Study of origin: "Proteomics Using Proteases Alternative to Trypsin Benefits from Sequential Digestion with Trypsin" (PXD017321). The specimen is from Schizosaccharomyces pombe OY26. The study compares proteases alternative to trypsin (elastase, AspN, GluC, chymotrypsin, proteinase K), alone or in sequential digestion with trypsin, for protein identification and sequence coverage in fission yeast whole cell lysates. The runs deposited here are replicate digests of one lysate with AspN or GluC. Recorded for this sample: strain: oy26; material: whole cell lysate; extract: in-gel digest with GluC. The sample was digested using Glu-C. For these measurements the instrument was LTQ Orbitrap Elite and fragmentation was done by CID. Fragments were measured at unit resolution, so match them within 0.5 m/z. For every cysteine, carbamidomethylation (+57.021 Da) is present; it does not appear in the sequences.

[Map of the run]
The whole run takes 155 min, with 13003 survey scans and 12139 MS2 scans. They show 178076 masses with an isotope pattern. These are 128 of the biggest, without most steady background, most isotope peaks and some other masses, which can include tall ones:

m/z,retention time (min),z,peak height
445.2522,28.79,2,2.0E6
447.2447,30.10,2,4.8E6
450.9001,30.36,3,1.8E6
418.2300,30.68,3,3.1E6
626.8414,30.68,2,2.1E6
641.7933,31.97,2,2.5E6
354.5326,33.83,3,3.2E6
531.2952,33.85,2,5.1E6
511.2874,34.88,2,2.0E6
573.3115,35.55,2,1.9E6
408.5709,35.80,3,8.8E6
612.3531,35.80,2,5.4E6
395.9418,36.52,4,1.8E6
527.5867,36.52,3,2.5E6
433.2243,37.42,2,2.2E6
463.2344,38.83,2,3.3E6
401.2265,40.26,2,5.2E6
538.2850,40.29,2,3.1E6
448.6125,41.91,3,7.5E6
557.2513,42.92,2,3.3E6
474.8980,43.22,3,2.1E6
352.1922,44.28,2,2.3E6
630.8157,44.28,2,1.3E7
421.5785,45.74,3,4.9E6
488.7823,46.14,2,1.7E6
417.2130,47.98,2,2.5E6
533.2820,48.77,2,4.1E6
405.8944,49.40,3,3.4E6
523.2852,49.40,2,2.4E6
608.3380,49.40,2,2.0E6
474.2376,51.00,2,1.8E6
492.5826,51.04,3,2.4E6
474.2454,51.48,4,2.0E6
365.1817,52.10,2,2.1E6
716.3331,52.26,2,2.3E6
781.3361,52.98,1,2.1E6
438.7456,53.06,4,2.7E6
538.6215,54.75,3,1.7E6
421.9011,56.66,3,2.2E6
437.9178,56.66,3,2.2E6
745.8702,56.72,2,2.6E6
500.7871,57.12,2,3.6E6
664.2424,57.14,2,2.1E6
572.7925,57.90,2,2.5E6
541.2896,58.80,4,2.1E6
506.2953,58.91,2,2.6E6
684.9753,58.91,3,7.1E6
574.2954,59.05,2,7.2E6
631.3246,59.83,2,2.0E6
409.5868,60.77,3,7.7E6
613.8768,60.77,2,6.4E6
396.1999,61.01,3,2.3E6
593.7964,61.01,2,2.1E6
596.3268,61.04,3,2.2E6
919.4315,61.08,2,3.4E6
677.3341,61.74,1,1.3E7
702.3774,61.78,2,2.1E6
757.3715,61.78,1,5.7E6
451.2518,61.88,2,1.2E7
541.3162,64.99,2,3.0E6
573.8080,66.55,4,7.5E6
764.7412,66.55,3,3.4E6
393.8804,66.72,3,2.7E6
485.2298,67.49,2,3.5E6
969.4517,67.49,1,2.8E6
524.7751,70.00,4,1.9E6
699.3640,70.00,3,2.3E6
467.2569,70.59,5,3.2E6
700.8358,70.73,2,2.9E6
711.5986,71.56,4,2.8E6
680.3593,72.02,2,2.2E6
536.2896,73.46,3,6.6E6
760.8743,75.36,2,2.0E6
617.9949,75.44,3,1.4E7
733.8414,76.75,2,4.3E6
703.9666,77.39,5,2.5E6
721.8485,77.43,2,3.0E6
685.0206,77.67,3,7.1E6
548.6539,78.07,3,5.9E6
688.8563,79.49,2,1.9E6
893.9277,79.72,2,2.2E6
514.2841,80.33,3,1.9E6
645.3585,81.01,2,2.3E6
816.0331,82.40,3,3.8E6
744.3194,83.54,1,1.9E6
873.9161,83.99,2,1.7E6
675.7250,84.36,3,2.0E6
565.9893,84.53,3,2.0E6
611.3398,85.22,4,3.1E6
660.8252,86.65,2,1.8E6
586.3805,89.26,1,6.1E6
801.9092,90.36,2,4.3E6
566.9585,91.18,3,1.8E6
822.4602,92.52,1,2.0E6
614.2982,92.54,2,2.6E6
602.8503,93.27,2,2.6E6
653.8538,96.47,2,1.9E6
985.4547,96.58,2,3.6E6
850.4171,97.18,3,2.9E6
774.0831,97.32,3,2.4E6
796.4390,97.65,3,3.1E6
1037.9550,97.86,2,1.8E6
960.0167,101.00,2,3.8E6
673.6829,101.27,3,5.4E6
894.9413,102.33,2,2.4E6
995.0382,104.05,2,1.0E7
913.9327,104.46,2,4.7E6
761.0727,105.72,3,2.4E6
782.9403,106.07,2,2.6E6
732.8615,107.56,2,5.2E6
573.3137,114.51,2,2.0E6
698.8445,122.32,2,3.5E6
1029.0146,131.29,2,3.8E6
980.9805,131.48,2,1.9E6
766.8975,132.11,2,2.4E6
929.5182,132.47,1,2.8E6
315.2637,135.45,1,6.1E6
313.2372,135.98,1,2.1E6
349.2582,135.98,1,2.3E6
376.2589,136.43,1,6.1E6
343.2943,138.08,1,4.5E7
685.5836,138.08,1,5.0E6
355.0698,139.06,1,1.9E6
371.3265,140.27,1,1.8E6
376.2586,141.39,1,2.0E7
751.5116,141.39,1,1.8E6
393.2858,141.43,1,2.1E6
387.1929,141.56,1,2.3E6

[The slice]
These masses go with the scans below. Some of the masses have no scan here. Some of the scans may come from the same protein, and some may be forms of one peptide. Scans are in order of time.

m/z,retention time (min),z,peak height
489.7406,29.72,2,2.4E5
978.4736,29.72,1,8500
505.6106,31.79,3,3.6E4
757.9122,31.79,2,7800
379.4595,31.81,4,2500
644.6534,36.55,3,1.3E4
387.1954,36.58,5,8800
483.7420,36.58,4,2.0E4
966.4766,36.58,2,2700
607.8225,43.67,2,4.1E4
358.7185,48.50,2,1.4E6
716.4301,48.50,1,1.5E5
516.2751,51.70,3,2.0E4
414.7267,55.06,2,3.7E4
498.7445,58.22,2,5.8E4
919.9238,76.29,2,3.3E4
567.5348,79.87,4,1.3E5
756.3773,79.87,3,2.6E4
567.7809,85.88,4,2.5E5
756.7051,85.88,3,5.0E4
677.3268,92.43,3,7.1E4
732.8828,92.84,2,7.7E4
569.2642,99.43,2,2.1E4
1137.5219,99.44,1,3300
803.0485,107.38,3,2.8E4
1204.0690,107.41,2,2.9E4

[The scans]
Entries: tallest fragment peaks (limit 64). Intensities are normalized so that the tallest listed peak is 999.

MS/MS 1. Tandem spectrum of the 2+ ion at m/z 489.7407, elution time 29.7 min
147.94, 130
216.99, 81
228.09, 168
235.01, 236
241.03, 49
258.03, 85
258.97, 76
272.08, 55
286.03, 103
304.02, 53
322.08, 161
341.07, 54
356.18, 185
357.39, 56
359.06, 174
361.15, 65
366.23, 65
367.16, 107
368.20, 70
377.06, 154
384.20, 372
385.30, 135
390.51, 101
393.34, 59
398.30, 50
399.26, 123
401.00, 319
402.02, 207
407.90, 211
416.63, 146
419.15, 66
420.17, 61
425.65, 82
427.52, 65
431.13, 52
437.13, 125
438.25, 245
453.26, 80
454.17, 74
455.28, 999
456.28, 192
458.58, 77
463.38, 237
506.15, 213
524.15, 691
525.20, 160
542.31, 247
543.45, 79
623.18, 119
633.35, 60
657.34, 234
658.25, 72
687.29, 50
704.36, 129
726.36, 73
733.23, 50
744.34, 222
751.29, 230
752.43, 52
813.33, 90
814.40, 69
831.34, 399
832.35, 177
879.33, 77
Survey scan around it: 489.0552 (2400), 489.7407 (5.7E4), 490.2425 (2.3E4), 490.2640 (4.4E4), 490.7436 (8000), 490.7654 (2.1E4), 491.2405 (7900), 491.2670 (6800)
Assignment: VKQVSDSSE
Probability: 99%
Protein: Thioredoxin-1 (trx1, O14463)
Peak annotations:
  147.94 y1+
  235.01 y2+
  322.08 y3+
  437.13 y4+
  524.15 y5+
  623.18 y6+
  751.29 y7+
  879.33 y8+
  228.09 b2+
  356.18 b3+
  455.28 b4+
  542.31 b5+
  657.34 b6+
  744.34 b7+
  831.34 b8+
  304.02 y3-H2O+
  419.15 y4-H2O+
  506.15 y5-H2O+
  733.23 y7-H2O+
  438.25 b4-NH3+
  726.36 b7-H2O+
  813.33 b8-H2O+
  456.28 b4+ M+1
  525.20 y5+ M+1
  543.45 b5+ M+1
  658.25 b6+ M+1
  752.43 y7+ M+1
  832.35 b8+ M+1

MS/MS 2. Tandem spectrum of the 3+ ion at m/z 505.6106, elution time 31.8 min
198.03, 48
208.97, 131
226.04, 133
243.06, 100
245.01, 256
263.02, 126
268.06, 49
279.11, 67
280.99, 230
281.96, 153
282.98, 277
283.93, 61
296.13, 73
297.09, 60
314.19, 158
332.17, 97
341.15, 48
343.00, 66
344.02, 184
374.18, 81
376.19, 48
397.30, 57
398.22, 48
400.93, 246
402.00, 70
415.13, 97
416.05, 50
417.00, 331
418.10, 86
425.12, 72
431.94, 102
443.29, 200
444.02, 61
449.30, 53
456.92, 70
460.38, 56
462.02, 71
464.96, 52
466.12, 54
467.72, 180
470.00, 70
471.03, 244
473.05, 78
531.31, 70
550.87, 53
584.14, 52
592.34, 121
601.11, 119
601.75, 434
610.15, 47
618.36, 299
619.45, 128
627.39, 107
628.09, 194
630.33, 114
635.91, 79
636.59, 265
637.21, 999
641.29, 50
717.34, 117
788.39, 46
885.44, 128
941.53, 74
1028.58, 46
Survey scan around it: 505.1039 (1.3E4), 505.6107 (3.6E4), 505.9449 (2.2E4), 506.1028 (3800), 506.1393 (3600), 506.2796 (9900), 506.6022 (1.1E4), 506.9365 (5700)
Assignment: NKATSKPAVSAKSPE
Probability: 99%
Protein: LETM1 domain-containing protein mdm28, mitochondrial (mdm28, O13920)
Peak annotations:
  245.01 y2+
  332.17 y3+
  531.31 y5+
  618.36 y6+
  717.34 y7+
  788.39 y8+
  885.44 y9+
  550.87 y11++
  601.75 y12++
  637.21 y13++
  467.72 y14+++
  243.06 b2+
  314.19 b3+
  415.13 b4+
  630.33 b6+
  449.30 b9++
  635.91 b13++
  226.04 b2-NH3+
  296.13 b3-H2O+
  443.29 y9++ or y4-NH3+
  592.34 b12++ or y12-H2O++
  619.45 y6+ M+1

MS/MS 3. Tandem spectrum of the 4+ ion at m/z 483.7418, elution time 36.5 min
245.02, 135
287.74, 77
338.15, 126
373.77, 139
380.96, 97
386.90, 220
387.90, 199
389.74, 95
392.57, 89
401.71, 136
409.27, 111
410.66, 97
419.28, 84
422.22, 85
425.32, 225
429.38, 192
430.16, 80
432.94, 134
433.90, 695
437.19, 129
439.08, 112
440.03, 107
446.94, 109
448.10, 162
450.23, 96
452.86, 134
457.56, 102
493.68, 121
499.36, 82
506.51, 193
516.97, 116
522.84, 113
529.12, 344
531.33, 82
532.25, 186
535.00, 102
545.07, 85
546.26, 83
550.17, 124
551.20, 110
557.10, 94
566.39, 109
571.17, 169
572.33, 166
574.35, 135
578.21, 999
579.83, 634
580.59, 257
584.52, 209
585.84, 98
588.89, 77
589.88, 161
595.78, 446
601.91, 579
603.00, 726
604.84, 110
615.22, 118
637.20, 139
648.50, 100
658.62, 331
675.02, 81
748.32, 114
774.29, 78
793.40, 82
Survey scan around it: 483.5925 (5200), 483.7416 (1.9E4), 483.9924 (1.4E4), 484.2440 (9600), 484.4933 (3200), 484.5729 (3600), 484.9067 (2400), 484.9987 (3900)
Assignment: AEHVAEHPDLAKKQTEE
Probability: 99%
Protein: LETM1 domain-containing protein mdm28, mitochondrial (mdm28, O13920)
Peak annotations:
  531.33 y9++
  579.83 y10++
  648.50 y11++
  748.32 y13++
  578.21 y15+++
  338.15 b3+
  437.19 b4+
  637.20 b6+
  774.29 b7+
  550.17 b10++
  585.84 b11++
  433.90 b12+++
  595.78 b16+++

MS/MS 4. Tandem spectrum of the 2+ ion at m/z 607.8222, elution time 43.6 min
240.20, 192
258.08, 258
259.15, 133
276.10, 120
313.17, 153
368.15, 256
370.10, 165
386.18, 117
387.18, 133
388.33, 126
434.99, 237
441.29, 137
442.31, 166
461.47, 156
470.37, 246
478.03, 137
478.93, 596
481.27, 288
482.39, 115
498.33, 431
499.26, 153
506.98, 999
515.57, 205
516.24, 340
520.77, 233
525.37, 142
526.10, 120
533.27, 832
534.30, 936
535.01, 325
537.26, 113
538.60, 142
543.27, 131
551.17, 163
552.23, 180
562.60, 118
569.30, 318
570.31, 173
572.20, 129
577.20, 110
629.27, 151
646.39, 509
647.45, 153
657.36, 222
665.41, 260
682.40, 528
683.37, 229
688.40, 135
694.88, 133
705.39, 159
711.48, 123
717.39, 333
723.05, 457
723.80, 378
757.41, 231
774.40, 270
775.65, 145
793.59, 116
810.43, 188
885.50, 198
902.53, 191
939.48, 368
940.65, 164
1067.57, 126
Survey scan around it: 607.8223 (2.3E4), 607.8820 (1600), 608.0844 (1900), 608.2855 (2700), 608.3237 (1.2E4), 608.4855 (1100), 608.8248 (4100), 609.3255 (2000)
Assignment: LAQQQLKEQE
Probability: 99%
Protein: Uncharacterized RNA-binding protein C902.04 (SPBC902.04, Q9USP9)
Peak annotations:
  276.10 y2+
  533.27 y4+
  646.39 y5+
  774.40 y6+
  902.53 y7+
  313.17 b3+
  441.29 b4+
  569.30 b5+
  682.40 b6+
  810.43 b7+
  939.48 b8+
  1067.57 b9+
  534.30 b9++
  258.08 y2-H2O+
  387.18 y3-H2O+
  629.27 y5-NH3+
  757.41 y6-NH3+
  665.41 b6-NH3+
  516.24 y8++ or y4-NH3+
  647.45 y5+ M+1
  683.37 b6+ M+1
  940.65 b8+ M+1

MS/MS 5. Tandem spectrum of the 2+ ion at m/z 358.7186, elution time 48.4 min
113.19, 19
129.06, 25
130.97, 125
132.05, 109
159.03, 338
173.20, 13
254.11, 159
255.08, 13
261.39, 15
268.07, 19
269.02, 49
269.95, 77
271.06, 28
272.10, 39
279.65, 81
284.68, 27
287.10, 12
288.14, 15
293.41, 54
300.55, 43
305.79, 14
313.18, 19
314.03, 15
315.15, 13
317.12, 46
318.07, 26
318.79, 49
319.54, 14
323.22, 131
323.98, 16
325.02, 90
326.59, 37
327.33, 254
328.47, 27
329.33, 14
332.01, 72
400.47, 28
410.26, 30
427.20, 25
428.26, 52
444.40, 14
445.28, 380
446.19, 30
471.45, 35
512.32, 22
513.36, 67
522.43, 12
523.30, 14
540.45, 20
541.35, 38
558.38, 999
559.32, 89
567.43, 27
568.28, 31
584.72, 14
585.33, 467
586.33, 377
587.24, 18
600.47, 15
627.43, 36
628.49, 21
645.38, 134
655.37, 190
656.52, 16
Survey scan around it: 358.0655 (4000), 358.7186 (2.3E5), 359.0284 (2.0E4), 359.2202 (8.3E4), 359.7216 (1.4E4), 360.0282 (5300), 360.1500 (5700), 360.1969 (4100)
Assignment: ASIKANL
Probability: 99%
Protein: Thioredoxin-1 (trx1, O14463)
Peak annotations:
  132.05 y1+
  317.12 y3+
  445.28 y4+
  558.38 y5+
  279.65 y5++
  645.38 y6+
  323.22 y6++
  159.03 b2+
  272.10 b3+
  585.33 b6+
  427.20 y4-H2O+
  428.26 y4-NH3+
  541.35 y5-NH3+
  627.43 y6-H2O+
  254.11 b3-H2O+
  568.28 b6-NH3+
  130.97 a2+
  446.19 y4+ M+1
  559.32 y5+ M+1

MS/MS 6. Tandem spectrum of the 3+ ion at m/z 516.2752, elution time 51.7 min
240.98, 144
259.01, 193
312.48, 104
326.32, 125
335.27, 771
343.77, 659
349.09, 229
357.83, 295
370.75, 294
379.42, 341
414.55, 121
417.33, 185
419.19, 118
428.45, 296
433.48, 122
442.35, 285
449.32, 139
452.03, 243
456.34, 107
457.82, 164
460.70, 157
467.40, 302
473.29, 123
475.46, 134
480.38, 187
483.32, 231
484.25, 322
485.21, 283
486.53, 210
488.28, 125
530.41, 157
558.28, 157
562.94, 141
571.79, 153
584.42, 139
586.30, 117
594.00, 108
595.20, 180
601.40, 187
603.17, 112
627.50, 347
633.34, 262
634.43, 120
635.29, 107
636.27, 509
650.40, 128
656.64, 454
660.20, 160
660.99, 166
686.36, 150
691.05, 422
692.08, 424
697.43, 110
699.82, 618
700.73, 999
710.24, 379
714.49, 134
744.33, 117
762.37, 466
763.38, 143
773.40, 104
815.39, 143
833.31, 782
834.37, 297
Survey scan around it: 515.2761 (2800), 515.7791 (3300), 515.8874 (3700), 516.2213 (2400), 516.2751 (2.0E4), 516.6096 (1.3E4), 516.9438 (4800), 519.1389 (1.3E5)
Assignment: KAKSWIAEKVEEE
Probability: 99%
Protein: Uncharacterized protein C354.04 (SPBC354.04, O43018)
Peak annotations:
  633.34 y5+
  762.37 y6+
  833.31 y7+
  417.33 y7++
  710.24 y12++
  601.40 b5+
  714.49 b6+
  357.83 b6++
  457.82 b8++
  636.27 b11++
  700.73 b12++
  467.40 b12+++
  634.43 y5+ M+1
  763.38 y6+ M+1
  834.37 y7+ M+1

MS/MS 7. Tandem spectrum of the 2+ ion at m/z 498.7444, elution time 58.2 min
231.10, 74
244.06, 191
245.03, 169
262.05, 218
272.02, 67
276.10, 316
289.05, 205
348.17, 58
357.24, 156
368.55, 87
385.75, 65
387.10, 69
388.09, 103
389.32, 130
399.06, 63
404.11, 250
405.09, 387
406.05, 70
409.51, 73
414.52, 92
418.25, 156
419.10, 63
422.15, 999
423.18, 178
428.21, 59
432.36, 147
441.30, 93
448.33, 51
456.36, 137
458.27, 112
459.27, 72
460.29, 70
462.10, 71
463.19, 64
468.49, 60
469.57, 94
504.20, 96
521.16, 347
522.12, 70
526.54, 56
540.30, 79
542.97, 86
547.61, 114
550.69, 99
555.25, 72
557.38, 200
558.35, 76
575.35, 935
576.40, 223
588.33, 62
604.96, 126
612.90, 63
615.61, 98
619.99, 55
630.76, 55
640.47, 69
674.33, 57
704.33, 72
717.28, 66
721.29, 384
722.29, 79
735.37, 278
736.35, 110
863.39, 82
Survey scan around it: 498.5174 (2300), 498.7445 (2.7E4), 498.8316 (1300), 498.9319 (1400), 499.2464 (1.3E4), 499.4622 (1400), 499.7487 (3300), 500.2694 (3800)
Assignment: FKSIVCQD
Probability: 99%
Protein: Thioredoxin-1 (trx1, O14463)
Peak annotations:
  262.05 y2+
  422.15 y3+
  521.16 y4+
  721.29 y6+
  276.10 b2+
  575.35 b5+
  735.37 b6+
  863.39 b7+
  432.36 b7++
  244.06 y2-H2O+
  404.11 y3-H2O+
  405.09 y3-NH3+
  704.33 y6-NH3+
  458.27 b4-H2O+
  557.38 b5-H2O+
  717.28 b6-H2O+
  406.05 y3-NH3+ M+1
  423.18 y3+ M+1
  522.12 y4+ M+1
  576.40 b5+ M+1
  722.29 y6+ M+1
  736.35 b6+ M+1

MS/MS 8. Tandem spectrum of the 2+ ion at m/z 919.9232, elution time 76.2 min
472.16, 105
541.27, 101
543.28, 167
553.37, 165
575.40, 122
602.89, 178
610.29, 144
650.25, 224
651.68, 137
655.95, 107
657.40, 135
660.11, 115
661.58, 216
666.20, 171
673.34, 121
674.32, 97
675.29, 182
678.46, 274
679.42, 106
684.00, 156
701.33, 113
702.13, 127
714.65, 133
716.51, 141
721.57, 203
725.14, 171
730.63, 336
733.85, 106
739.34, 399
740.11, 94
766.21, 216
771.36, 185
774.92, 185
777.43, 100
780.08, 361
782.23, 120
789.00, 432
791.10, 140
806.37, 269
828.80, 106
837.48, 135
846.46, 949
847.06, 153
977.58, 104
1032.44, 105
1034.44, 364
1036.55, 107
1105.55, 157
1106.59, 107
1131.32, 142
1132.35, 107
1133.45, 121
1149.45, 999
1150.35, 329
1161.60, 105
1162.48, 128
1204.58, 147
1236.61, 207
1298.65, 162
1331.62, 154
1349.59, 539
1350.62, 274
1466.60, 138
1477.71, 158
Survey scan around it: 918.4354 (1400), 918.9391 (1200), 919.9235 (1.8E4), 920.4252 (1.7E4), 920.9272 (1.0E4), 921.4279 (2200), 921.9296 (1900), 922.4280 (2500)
Assignment: [Acetyl]-SENPAHKDLDSLQVDE
Probability: 99%
Protein: Uncharacterized protein C354.04 (SPBC354.04, O43018)
Peak annotations:
  1161.60 y10+
  1298.65 y11+
  1466.60 y13+
  733.85 y13++
  541.27 b5+
  806.37 b7+
  1034.44 b9+
  1149.45 b10+
  1236.61 b11+
  1349.59 b12+
  1477.71 b13+
  739.34 b13++
  789.00 b14++
  472.16 y4-H2O+
  1331.62 b12-H2O+
  650.25 a6+
  846.46 b15++ or y15-H2O++
  1150.35 b10+ M+1
  1350.62 b12+ M+1

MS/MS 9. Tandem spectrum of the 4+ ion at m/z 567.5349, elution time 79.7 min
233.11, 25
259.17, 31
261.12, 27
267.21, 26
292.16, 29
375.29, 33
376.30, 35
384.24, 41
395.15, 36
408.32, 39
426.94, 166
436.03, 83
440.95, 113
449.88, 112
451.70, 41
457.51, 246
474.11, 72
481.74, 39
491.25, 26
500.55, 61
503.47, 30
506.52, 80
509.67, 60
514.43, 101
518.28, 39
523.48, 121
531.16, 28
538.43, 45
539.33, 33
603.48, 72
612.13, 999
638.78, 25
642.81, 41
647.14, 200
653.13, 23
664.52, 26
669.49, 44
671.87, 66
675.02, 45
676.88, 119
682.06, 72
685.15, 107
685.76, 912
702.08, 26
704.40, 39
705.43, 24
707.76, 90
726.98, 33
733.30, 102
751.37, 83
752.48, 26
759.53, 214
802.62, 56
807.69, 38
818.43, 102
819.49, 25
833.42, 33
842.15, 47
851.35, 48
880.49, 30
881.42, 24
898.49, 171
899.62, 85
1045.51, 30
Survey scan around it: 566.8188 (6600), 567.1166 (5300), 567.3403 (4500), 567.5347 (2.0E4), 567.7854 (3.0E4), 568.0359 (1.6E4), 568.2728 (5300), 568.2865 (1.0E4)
Assignment: AGVHAMPSFFLYKNGEKIEE
Probability: 99%
Protein: Thioredoxin-1 (trx1, O14463)
Peak annotations:
  518.28 y4+
  647.14 y5+
  704.40 y6+
  818.43 y7+
  612.13 y10++
  685.76 y11++
  457.51 y11+++
  506.52 y12+++
  436.03 b5+
  751.37 b8+
  898.49 b9+
  449.88 b9++
  1045.51 b10+
  523.48 b10++
  733.30 b8-H2O+
  880.49 b9-H2O+
  514.43 b10-H2O++
  707.76 b19+++ or y18-H2O+++
  752.48 b8+ M+1
  819.49 y7+ M+1
  899.62 b9+ M+1

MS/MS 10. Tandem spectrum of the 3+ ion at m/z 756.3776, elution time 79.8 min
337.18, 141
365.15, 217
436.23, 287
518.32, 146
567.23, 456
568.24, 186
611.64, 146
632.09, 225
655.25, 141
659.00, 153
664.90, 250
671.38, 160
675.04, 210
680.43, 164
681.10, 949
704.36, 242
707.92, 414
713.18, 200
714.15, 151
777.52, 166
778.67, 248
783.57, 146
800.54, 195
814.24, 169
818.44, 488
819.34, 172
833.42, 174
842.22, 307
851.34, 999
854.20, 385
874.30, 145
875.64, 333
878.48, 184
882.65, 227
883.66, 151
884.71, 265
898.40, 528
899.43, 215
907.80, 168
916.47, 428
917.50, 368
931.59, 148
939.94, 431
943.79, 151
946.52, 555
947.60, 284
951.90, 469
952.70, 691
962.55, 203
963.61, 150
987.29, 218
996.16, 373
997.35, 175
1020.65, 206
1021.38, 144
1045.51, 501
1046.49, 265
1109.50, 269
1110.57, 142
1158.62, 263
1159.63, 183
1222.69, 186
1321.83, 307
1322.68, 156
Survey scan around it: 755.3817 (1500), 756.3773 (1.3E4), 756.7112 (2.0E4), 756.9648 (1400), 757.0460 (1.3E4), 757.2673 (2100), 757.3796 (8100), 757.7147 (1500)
Same neutral mass as scan 9, in a different charge state and at about the same time. The peaks in common include scan 9's b5+, b9+, b10+, y4+, y6+ and y7+.
Assignment: AGVHAMPSFFLYKNGEKIEE
Probability: 99%
Protein: Thioredoxin-1 (trx1, O14463)
Peak annotations:
  518.32 y4+
  704.36 y6+
  818.44 y7+
  946.52 y8+
  1109.50 y9+
  1222.69 y10+
  851.34 y14++
  916.47 y15++
  951.90 y16++
  1020.65 y17++
  681.10 y17+++
  365.15 b4+
  436.23 b5+
  567.23 b6+
  898.40 b9+
  1045.51 b10+
  1158.62 b11+
  875.64 b16++
  939.94 b17++
  996.16 b18++
  337.18 a4+
  611.64 y15+++ or y10++
  568.24 b6+ M+1
  819.34 y7+ M+1
  899.43 b9+ M+1
  947.60 y8+ M+1
  1046.49 b10+ M+1
  1110.57 y9+ M+1
  1159.63 b11+ M+1

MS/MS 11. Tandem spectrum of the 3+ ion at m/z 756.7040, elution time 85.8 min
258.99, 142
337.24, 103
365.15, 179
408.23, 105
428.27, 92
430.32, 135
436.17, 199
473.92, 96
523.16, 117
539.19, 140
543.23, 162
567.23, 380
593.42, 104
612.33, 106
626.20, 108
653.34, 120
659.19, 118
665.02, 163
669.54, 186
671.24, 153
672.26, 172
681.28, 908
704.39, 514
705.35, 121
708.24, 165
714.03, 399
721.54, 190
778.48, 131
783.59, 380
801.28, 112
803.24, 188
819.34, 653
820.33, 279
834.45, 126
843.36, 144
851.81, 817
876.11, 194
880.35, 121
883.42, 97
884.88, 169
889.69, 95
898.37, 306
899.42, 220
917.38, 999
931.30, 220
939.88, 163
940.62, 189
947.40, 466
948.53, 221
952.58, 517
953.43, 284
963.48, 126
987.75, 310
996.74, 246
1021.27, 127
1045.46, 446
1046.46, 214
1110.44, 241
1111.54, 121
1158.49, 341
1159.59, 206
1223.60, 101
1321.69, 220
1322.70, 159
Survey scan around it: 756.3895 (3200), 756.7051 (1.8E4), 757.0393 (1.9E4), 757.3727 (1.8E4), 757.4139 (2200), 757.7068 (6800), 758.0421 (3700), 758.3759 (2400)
Against scan 10, this peptide measures about 0.98 Da heavier. Shared peaks include that scan's b9+, b10+, b11+, b16++, b17++, y6+, y14++ and y17+++.
Assignment: AGVHAMPSFFLYKN[Deamidated]GEKIEE
Probability: 95%
Protein: Thioredoxin-1 (trx1, O14463)
Peak annotations:
  704.39 y6+
  819.34 y7+
  947.40 y8+
  1110.44 y9+
  1223.60 y10+
  612.33 y10++
  851.81 y14++
  917.38 y15++
  952.58 y16++
  1021.27 y17++
  681.28 y17+++
  714.03 y18+++
  365.15 b4+
  436.17 b5+
  567.23 b6+
  898.37 b9+
  1045.46 b10+
  523.16 b10++
  1158.49 b11+
  1321.69 b12+
  876.11 b16++
  939.88 b17++
  996.74 b18++
  801.28 y7-H2O+
  880.35 b9-H2O+
  408.23 a5+
  539.19 a6+
  705.35 y6+ M+1
  820.33 y7+ M+1
  899.42 b9+ M+1
  948.53 y8+ M+1
  1046.46 b10+ M+1
  1111.54 y9+ M+1
  1159.59 b11+ M+1
  1322.70 b12+ M+1

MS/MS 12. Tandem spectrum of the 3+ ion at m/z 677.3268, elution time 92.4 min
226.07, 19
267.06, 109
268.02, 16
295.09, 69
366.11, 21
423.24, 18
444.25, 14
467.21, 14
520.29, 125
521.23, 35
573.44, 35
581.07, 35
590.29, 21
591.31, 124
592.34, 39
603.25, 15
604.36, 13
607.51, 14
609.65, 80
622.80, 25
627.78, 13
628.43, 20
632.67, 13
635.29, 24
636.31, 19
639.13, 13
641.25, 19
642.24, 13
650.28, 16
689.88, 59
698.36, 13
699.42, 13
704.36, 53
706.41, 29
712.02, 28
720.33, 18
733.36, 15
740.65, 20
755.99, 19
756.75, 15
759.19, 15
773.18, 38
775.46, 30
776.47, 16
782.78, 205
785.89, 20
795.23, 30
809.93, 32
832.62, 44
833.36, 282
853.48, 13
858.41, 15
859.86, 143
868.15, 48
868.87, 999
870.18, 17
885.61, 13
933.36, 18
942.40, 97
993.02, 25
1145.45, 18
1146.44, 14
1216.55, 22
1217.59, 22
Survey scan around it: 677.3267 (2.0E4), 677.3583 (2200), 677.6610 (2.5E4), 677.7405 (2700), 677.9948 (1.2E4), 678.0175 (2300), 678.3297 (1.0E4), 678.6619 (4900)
Assignment: FFATWCGPCKAIAPKFE
Probability: 99%
Protein: Thioredoxin-1 (trx1, O14463)
Peak annotations:
  520.29 y4+
  591.31 y5+
  704.36 y6+
  775.46 y7+
  581.07 y10++
  609.65 y11++
  782.78 y13++
  833.36 y14++
  366.11 b3+
  635.29 b5-H2O+
  267.06 a2+
  868.87 y15++ or b15++
  942.40 y16++ or b16++
  521.23 y4+ M+1
  592.34 y5+ M+1
  776.47 y7+ M+1

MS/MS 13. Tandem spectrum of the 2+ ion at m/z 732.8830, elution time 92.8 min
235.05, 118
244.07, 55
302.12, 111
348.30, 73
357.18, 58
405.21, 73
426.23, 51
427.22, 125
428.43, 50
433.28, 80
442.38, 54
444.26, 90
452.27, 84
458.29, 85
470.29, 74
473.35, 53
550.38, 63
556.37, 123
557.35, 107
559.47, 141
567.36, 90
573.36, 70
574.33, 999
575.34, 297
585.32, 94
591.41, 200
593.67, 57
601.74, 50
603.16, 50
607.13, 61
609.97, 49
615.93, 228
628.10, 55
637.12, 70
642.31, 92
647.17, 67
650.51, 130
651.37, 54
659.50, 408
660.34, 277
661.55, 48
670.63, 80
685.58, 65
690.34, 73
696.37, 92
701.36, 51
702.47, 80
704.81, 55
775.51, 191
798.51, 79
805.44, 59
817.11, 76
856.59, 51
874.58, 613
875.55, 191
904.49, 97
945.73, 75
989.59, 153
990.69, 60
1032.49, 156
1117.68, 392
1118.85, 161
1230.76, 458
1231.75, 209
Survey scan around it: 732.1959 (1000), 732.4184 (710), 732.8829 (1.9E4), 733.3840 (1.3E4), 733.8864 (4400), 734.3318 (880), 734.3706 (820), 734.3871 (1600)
Assignment: ATFIKVDVDQLSE
Probability: 99%
Protein: Thioredoxin-1 (trx1, O14463)
Peak annotations:
  235.05 y2+
  348.30 y3+
  591.41 y5+
  690.34 y6+
  805.44 y7+
  904.49 y8+
  1032.49 y9+
  433.28 b4+
  775.51 b7+
  874.58 b8+
  989.59 b9+
  1117.68 b10+
  559.47 b10++
  1230.76 b11+
  615.93 b11++
  659.50 b12++
  458.29 y4-H2O+
  574.33 y5-NH3+
  302.12 b3-H2O+
  856.59 b8-H2O+
  405.21 a4+
  575.34 y5-NH3+ M+1
  875.55 b8+ M+1
  990.69 b9+ M+1
  1118.85 b10+ M+1
  1231.75 b11+ M+1

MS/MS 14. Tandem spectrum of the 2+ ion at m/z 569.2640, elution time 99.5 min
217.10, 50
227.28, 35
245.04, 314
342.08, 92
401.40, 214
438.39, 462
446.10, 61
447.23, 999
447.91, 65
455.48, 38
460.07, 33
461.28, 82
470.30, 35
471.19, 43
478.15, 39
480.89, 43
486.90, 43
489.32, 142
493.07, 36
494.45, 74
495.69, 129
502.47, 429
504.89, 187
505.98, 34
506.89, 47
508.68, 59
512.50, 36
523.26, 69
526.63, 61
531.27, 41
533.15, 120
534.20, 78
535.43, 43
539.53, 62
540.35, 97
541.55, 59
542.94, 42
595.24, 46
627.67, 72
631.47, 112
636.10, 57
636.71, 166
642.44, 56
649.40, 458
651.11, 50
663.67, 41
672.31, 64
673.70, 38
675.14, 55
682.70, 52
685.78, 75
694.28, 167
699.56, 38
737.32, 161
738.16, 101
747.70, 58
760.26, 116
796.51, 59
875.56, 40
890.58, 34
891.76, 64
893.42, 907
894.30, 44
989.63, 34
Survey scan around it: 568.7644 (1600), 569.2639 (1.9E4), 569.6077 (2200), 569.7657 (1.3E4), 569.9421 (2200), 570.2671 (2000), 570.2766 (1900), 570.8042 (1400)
Assignment: [Acetyl]-SDPFFTRPE
Probability: 99%
Protein: Uncharacterized WD repeat-containing protein C2E1P5.05 (SPAC2E1P5.05, Q9P7C0)
Peak annotations:
  401.40 y3+
  502.47 y4+
  649.40 y5+
  796.51 y6+
  893.42 y7+
  504.89 y8++
  342.08 b3+
  489.32 b4+
  737.32 b6+
  631.47 y5-H2O+
  471.19 b4-H2O+
  217.10 a2+
  461.28 a4+
  245.04 y2+ or b2+
  438.39 y7-H2O++ or b7-H2O++
  447.23 y7++ or b7++
  495.69 b8++ or y8-H2O++
  894.30 y7+ M+1

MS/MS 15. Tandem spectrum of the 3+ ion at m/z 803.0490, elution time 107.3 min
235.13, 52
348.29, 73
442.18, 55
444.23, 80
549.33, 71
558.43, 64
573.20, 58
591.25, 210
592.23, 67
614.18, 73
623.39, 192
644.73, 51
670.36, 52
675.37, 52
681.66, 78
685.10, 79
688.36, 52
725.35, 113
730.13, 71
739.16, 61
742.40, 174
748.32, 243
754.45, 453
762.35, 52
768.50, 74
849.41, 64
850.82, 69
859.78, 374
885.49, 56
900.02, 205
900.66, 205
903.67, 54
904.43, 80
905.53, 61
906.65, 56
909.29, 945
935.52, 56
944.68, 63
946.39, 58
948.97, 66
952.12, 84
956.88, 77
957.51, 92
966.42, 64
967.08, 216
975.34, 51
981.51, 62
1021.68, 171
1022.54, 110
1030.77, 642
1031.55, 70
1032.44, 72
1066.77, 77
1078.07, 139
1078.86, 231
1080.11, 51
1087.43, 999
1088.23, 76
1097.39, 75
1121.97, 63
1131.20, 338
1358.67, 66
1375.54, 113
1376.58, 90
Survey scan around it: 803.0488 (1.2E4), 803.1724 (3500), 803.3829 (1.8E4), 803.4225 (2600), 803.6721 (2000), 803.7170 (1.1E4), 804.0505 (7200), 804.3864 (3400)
Against scan 13, this peptide measures about 942.37 Da heavier. Shared peaks include scan 13's y2+, y3+, y5+, y8+ and y9+. Moved by the same mass, divided by the ion's charge: scan 13's b4+ to 1375.54 (b12+ here), b10++ to 1030.77 (b18++ here), b11++ to 1087.43 (b19++ here).
Assignment: QFSNTYSDATFIKVDVDQLSE
Probability: 99%
Protein: Thioredoxin-1 (trx1, O14463)
Peak annotations:
  235.13 y2+
  348.29 y3+
  591.25 y5+
  904.43 y8+
  1032.44 y9+
  1066.77 y19++
  558.43 b10++
  1375.54 b12+
  859.78 b15++
  909.29 b16++
  1030.77 b18++
  1087.43 b19++
  549.33 b10-H2O++
  900.02 b16-H2O++
  1021.68 b18-H2O++
  1078.07 b19-H2O++
  592.23 y5+ M+1
  1376.58 b12+ M+1

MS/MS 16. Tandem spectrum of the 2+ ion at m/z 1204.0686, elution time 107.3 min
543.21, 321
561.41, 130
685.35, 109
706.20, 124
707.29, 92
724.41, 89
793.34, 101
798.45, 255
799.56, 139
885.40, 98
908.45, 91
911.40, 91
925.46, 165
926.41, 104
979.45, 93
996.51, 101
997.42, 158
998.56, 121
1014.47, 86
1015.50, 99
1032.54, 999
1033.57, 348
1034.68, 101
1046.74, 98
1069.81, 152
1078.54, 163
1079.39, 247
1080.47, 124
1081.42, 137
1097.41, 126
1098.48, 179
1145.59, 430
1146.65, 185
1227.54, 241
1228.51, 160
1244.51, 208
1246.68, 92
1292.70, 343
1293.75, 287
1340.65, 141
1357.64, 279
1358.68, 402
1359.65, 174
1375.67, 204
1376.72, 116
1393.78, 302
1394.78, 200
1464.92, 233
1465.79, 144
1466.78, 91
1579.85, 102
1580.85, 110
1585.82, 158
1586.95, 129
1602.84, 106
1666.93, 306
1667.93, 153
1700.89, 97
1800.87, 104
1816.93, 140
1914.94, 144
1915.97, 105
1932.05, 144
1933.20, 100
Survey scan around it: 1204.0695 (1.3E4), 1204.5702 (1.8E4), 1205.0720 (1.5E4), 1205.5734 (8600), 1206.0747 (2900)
Relative to scan 13, the neutral mass is about 942.37 Da heavier. Shared peaks include that scan's y9+. Shifted by that mass: that scan's b4+ to 1375.67 (b12+ here), b8+ to 1816.93 (b16+ here), b9+ to 1932.05 (b17+ here).
Assignment: QFSNTYSDATFIKVDVDQLSE
Probability: 99%
Protein: Thioredoxin-1 (trx1, O14463)
Peak annotations:
  1032.54 y9+
  1145.59 y10+
  1292.70 y11+
  1393.78 y12+
  1464.92 y13+
  1579.85 y14+
  1666.93 y15+
  1014.47 b9+
  1375.67 b12+
  1602.84 b14+
  1816.93 b16+
  1932.05 b17+
  1015.50 y9-NH3+
  561.41 b5-NH3+
  724.41 b6-NH3+
  925.46 b8-H2O+
  996.51 b9-H2O+
  997.42 b9-NH3+
  1097.41 b10-H2O+
  1098.48 b10-NH3+
  1244.51 b11-H2O+
  1357.64 b12-H2O+
  1358.68 b12-NH3+
  1585.82 b14-NH3+
  1700.89 b15-NH3+
  1914.94 b17-NH3+
  998.56 b9-NH3+ M+1
  1033.57 y9+ M+1
  1146.65 y10+ M+1
  1293.75 y11+ M+1
  1359.65 b12-NH3+ M+1
  1394.78 y12+ M+1
  1465.79 y13+ M+1
  1580.85 y14+ M+1
  1586.95 b14-NH3+ M+1
  1667.93 y15+ M+1
  1915.97 b17-NH3+ M+1
  1933.20 b17+ M+1

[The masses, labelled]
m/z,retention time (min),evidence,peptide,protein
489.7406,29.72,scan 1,VKQVSDSSE,trx1
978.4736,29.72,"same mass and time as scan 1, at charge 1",VKQVSDSSE,trx1
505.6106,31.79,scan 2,NKATSKPAVSAKSPE,mdm28
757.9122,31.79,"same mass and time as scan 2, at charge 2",NKATSKPAVSAKSPE,mdm28
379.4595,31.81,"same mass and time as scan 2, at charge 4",NKATSKPAVSAKSPE,mdm28
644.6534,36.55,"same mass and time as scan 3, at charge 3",AEHVAEHPDLAKKQTEE,mdm28
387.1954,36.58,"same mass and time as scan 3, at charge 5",AEHVAEHPDLAKKQTEE,mdm28
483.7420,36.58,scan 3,AEHVAEHPDLAKKQTEE,mdm28
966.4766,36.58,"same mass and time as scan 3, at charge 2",AEHVAEHPDLAKKQTEE,mdm28
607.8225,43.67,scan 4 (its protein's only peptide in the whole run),LAQQQLKEQE,SPBC902.04 (rests on one peptide)
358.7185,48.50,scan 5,ASIKANL,trx1
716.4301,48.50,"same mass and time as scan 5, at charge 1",ASIKANL,trx1
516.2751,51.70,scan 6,KAKSWIAEKVEEE,SPBC354.04
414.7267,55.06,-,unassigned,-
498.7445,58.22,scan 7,FKSIVCQD,trx1
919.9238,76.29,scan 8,[Acetyl]-SENPAHKDLDSLQVDE,SPBC354.04
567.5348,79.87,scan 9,AGVHAMPSFFLYKNGEKIEE,trx1
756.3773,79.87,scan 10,AGVHAMPSFFLYKNGEKIEE,trx1
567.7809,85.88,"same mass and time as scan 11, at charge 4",AGVHAMPSFFLYKN[Deamidated]GEKIEE,trx1
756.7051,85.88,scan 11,AGVHAMPSFFLYKN[Deamidated]GEKIEE,trx1
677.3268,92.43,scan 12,FFATWCGPCKAIAPKFE,trx1
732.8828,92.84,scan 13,ATFIKVDVDQLSE,trx1
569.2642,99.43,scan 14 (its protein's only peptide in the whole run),[Acetyl]-SDPFFTRPE,SPAC2E1P5.05 (rests on one peptide)
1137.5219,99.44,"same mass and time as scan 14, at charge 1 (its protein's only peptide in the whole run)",[Acetyl]-SDPFFTRPE,SPAC2E1P5.05 (rests on one peptide)
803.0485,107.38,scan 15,QFSNTYSDATFIKVDVDQLSE,trx1
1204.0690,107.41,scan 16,QFSNTYSDATFIKVDVDQLSE,trx1

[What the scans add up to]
- Scans 1, 5, 7, 9, 10, 11, 12, 13, 15 and 16: 7 peptides of Thioredoxin-1 (trx1, O14463). These scans cover residues 2-18, 25-62, 67-86 and 97-103 of its 103 residues.
- Scans 2 and 3: 2 peptides of LETM1 domain-containing protein mdm28, mitochondrial (mdm28, O13920). These scans cover residues 433-464 of its 473 residues.
- Scans 6 and 8: 2 peptides of Uncharacterized protein C354.04 (SPBC354.04, O43018). These scans cover residues 2-30 of its 163 residues.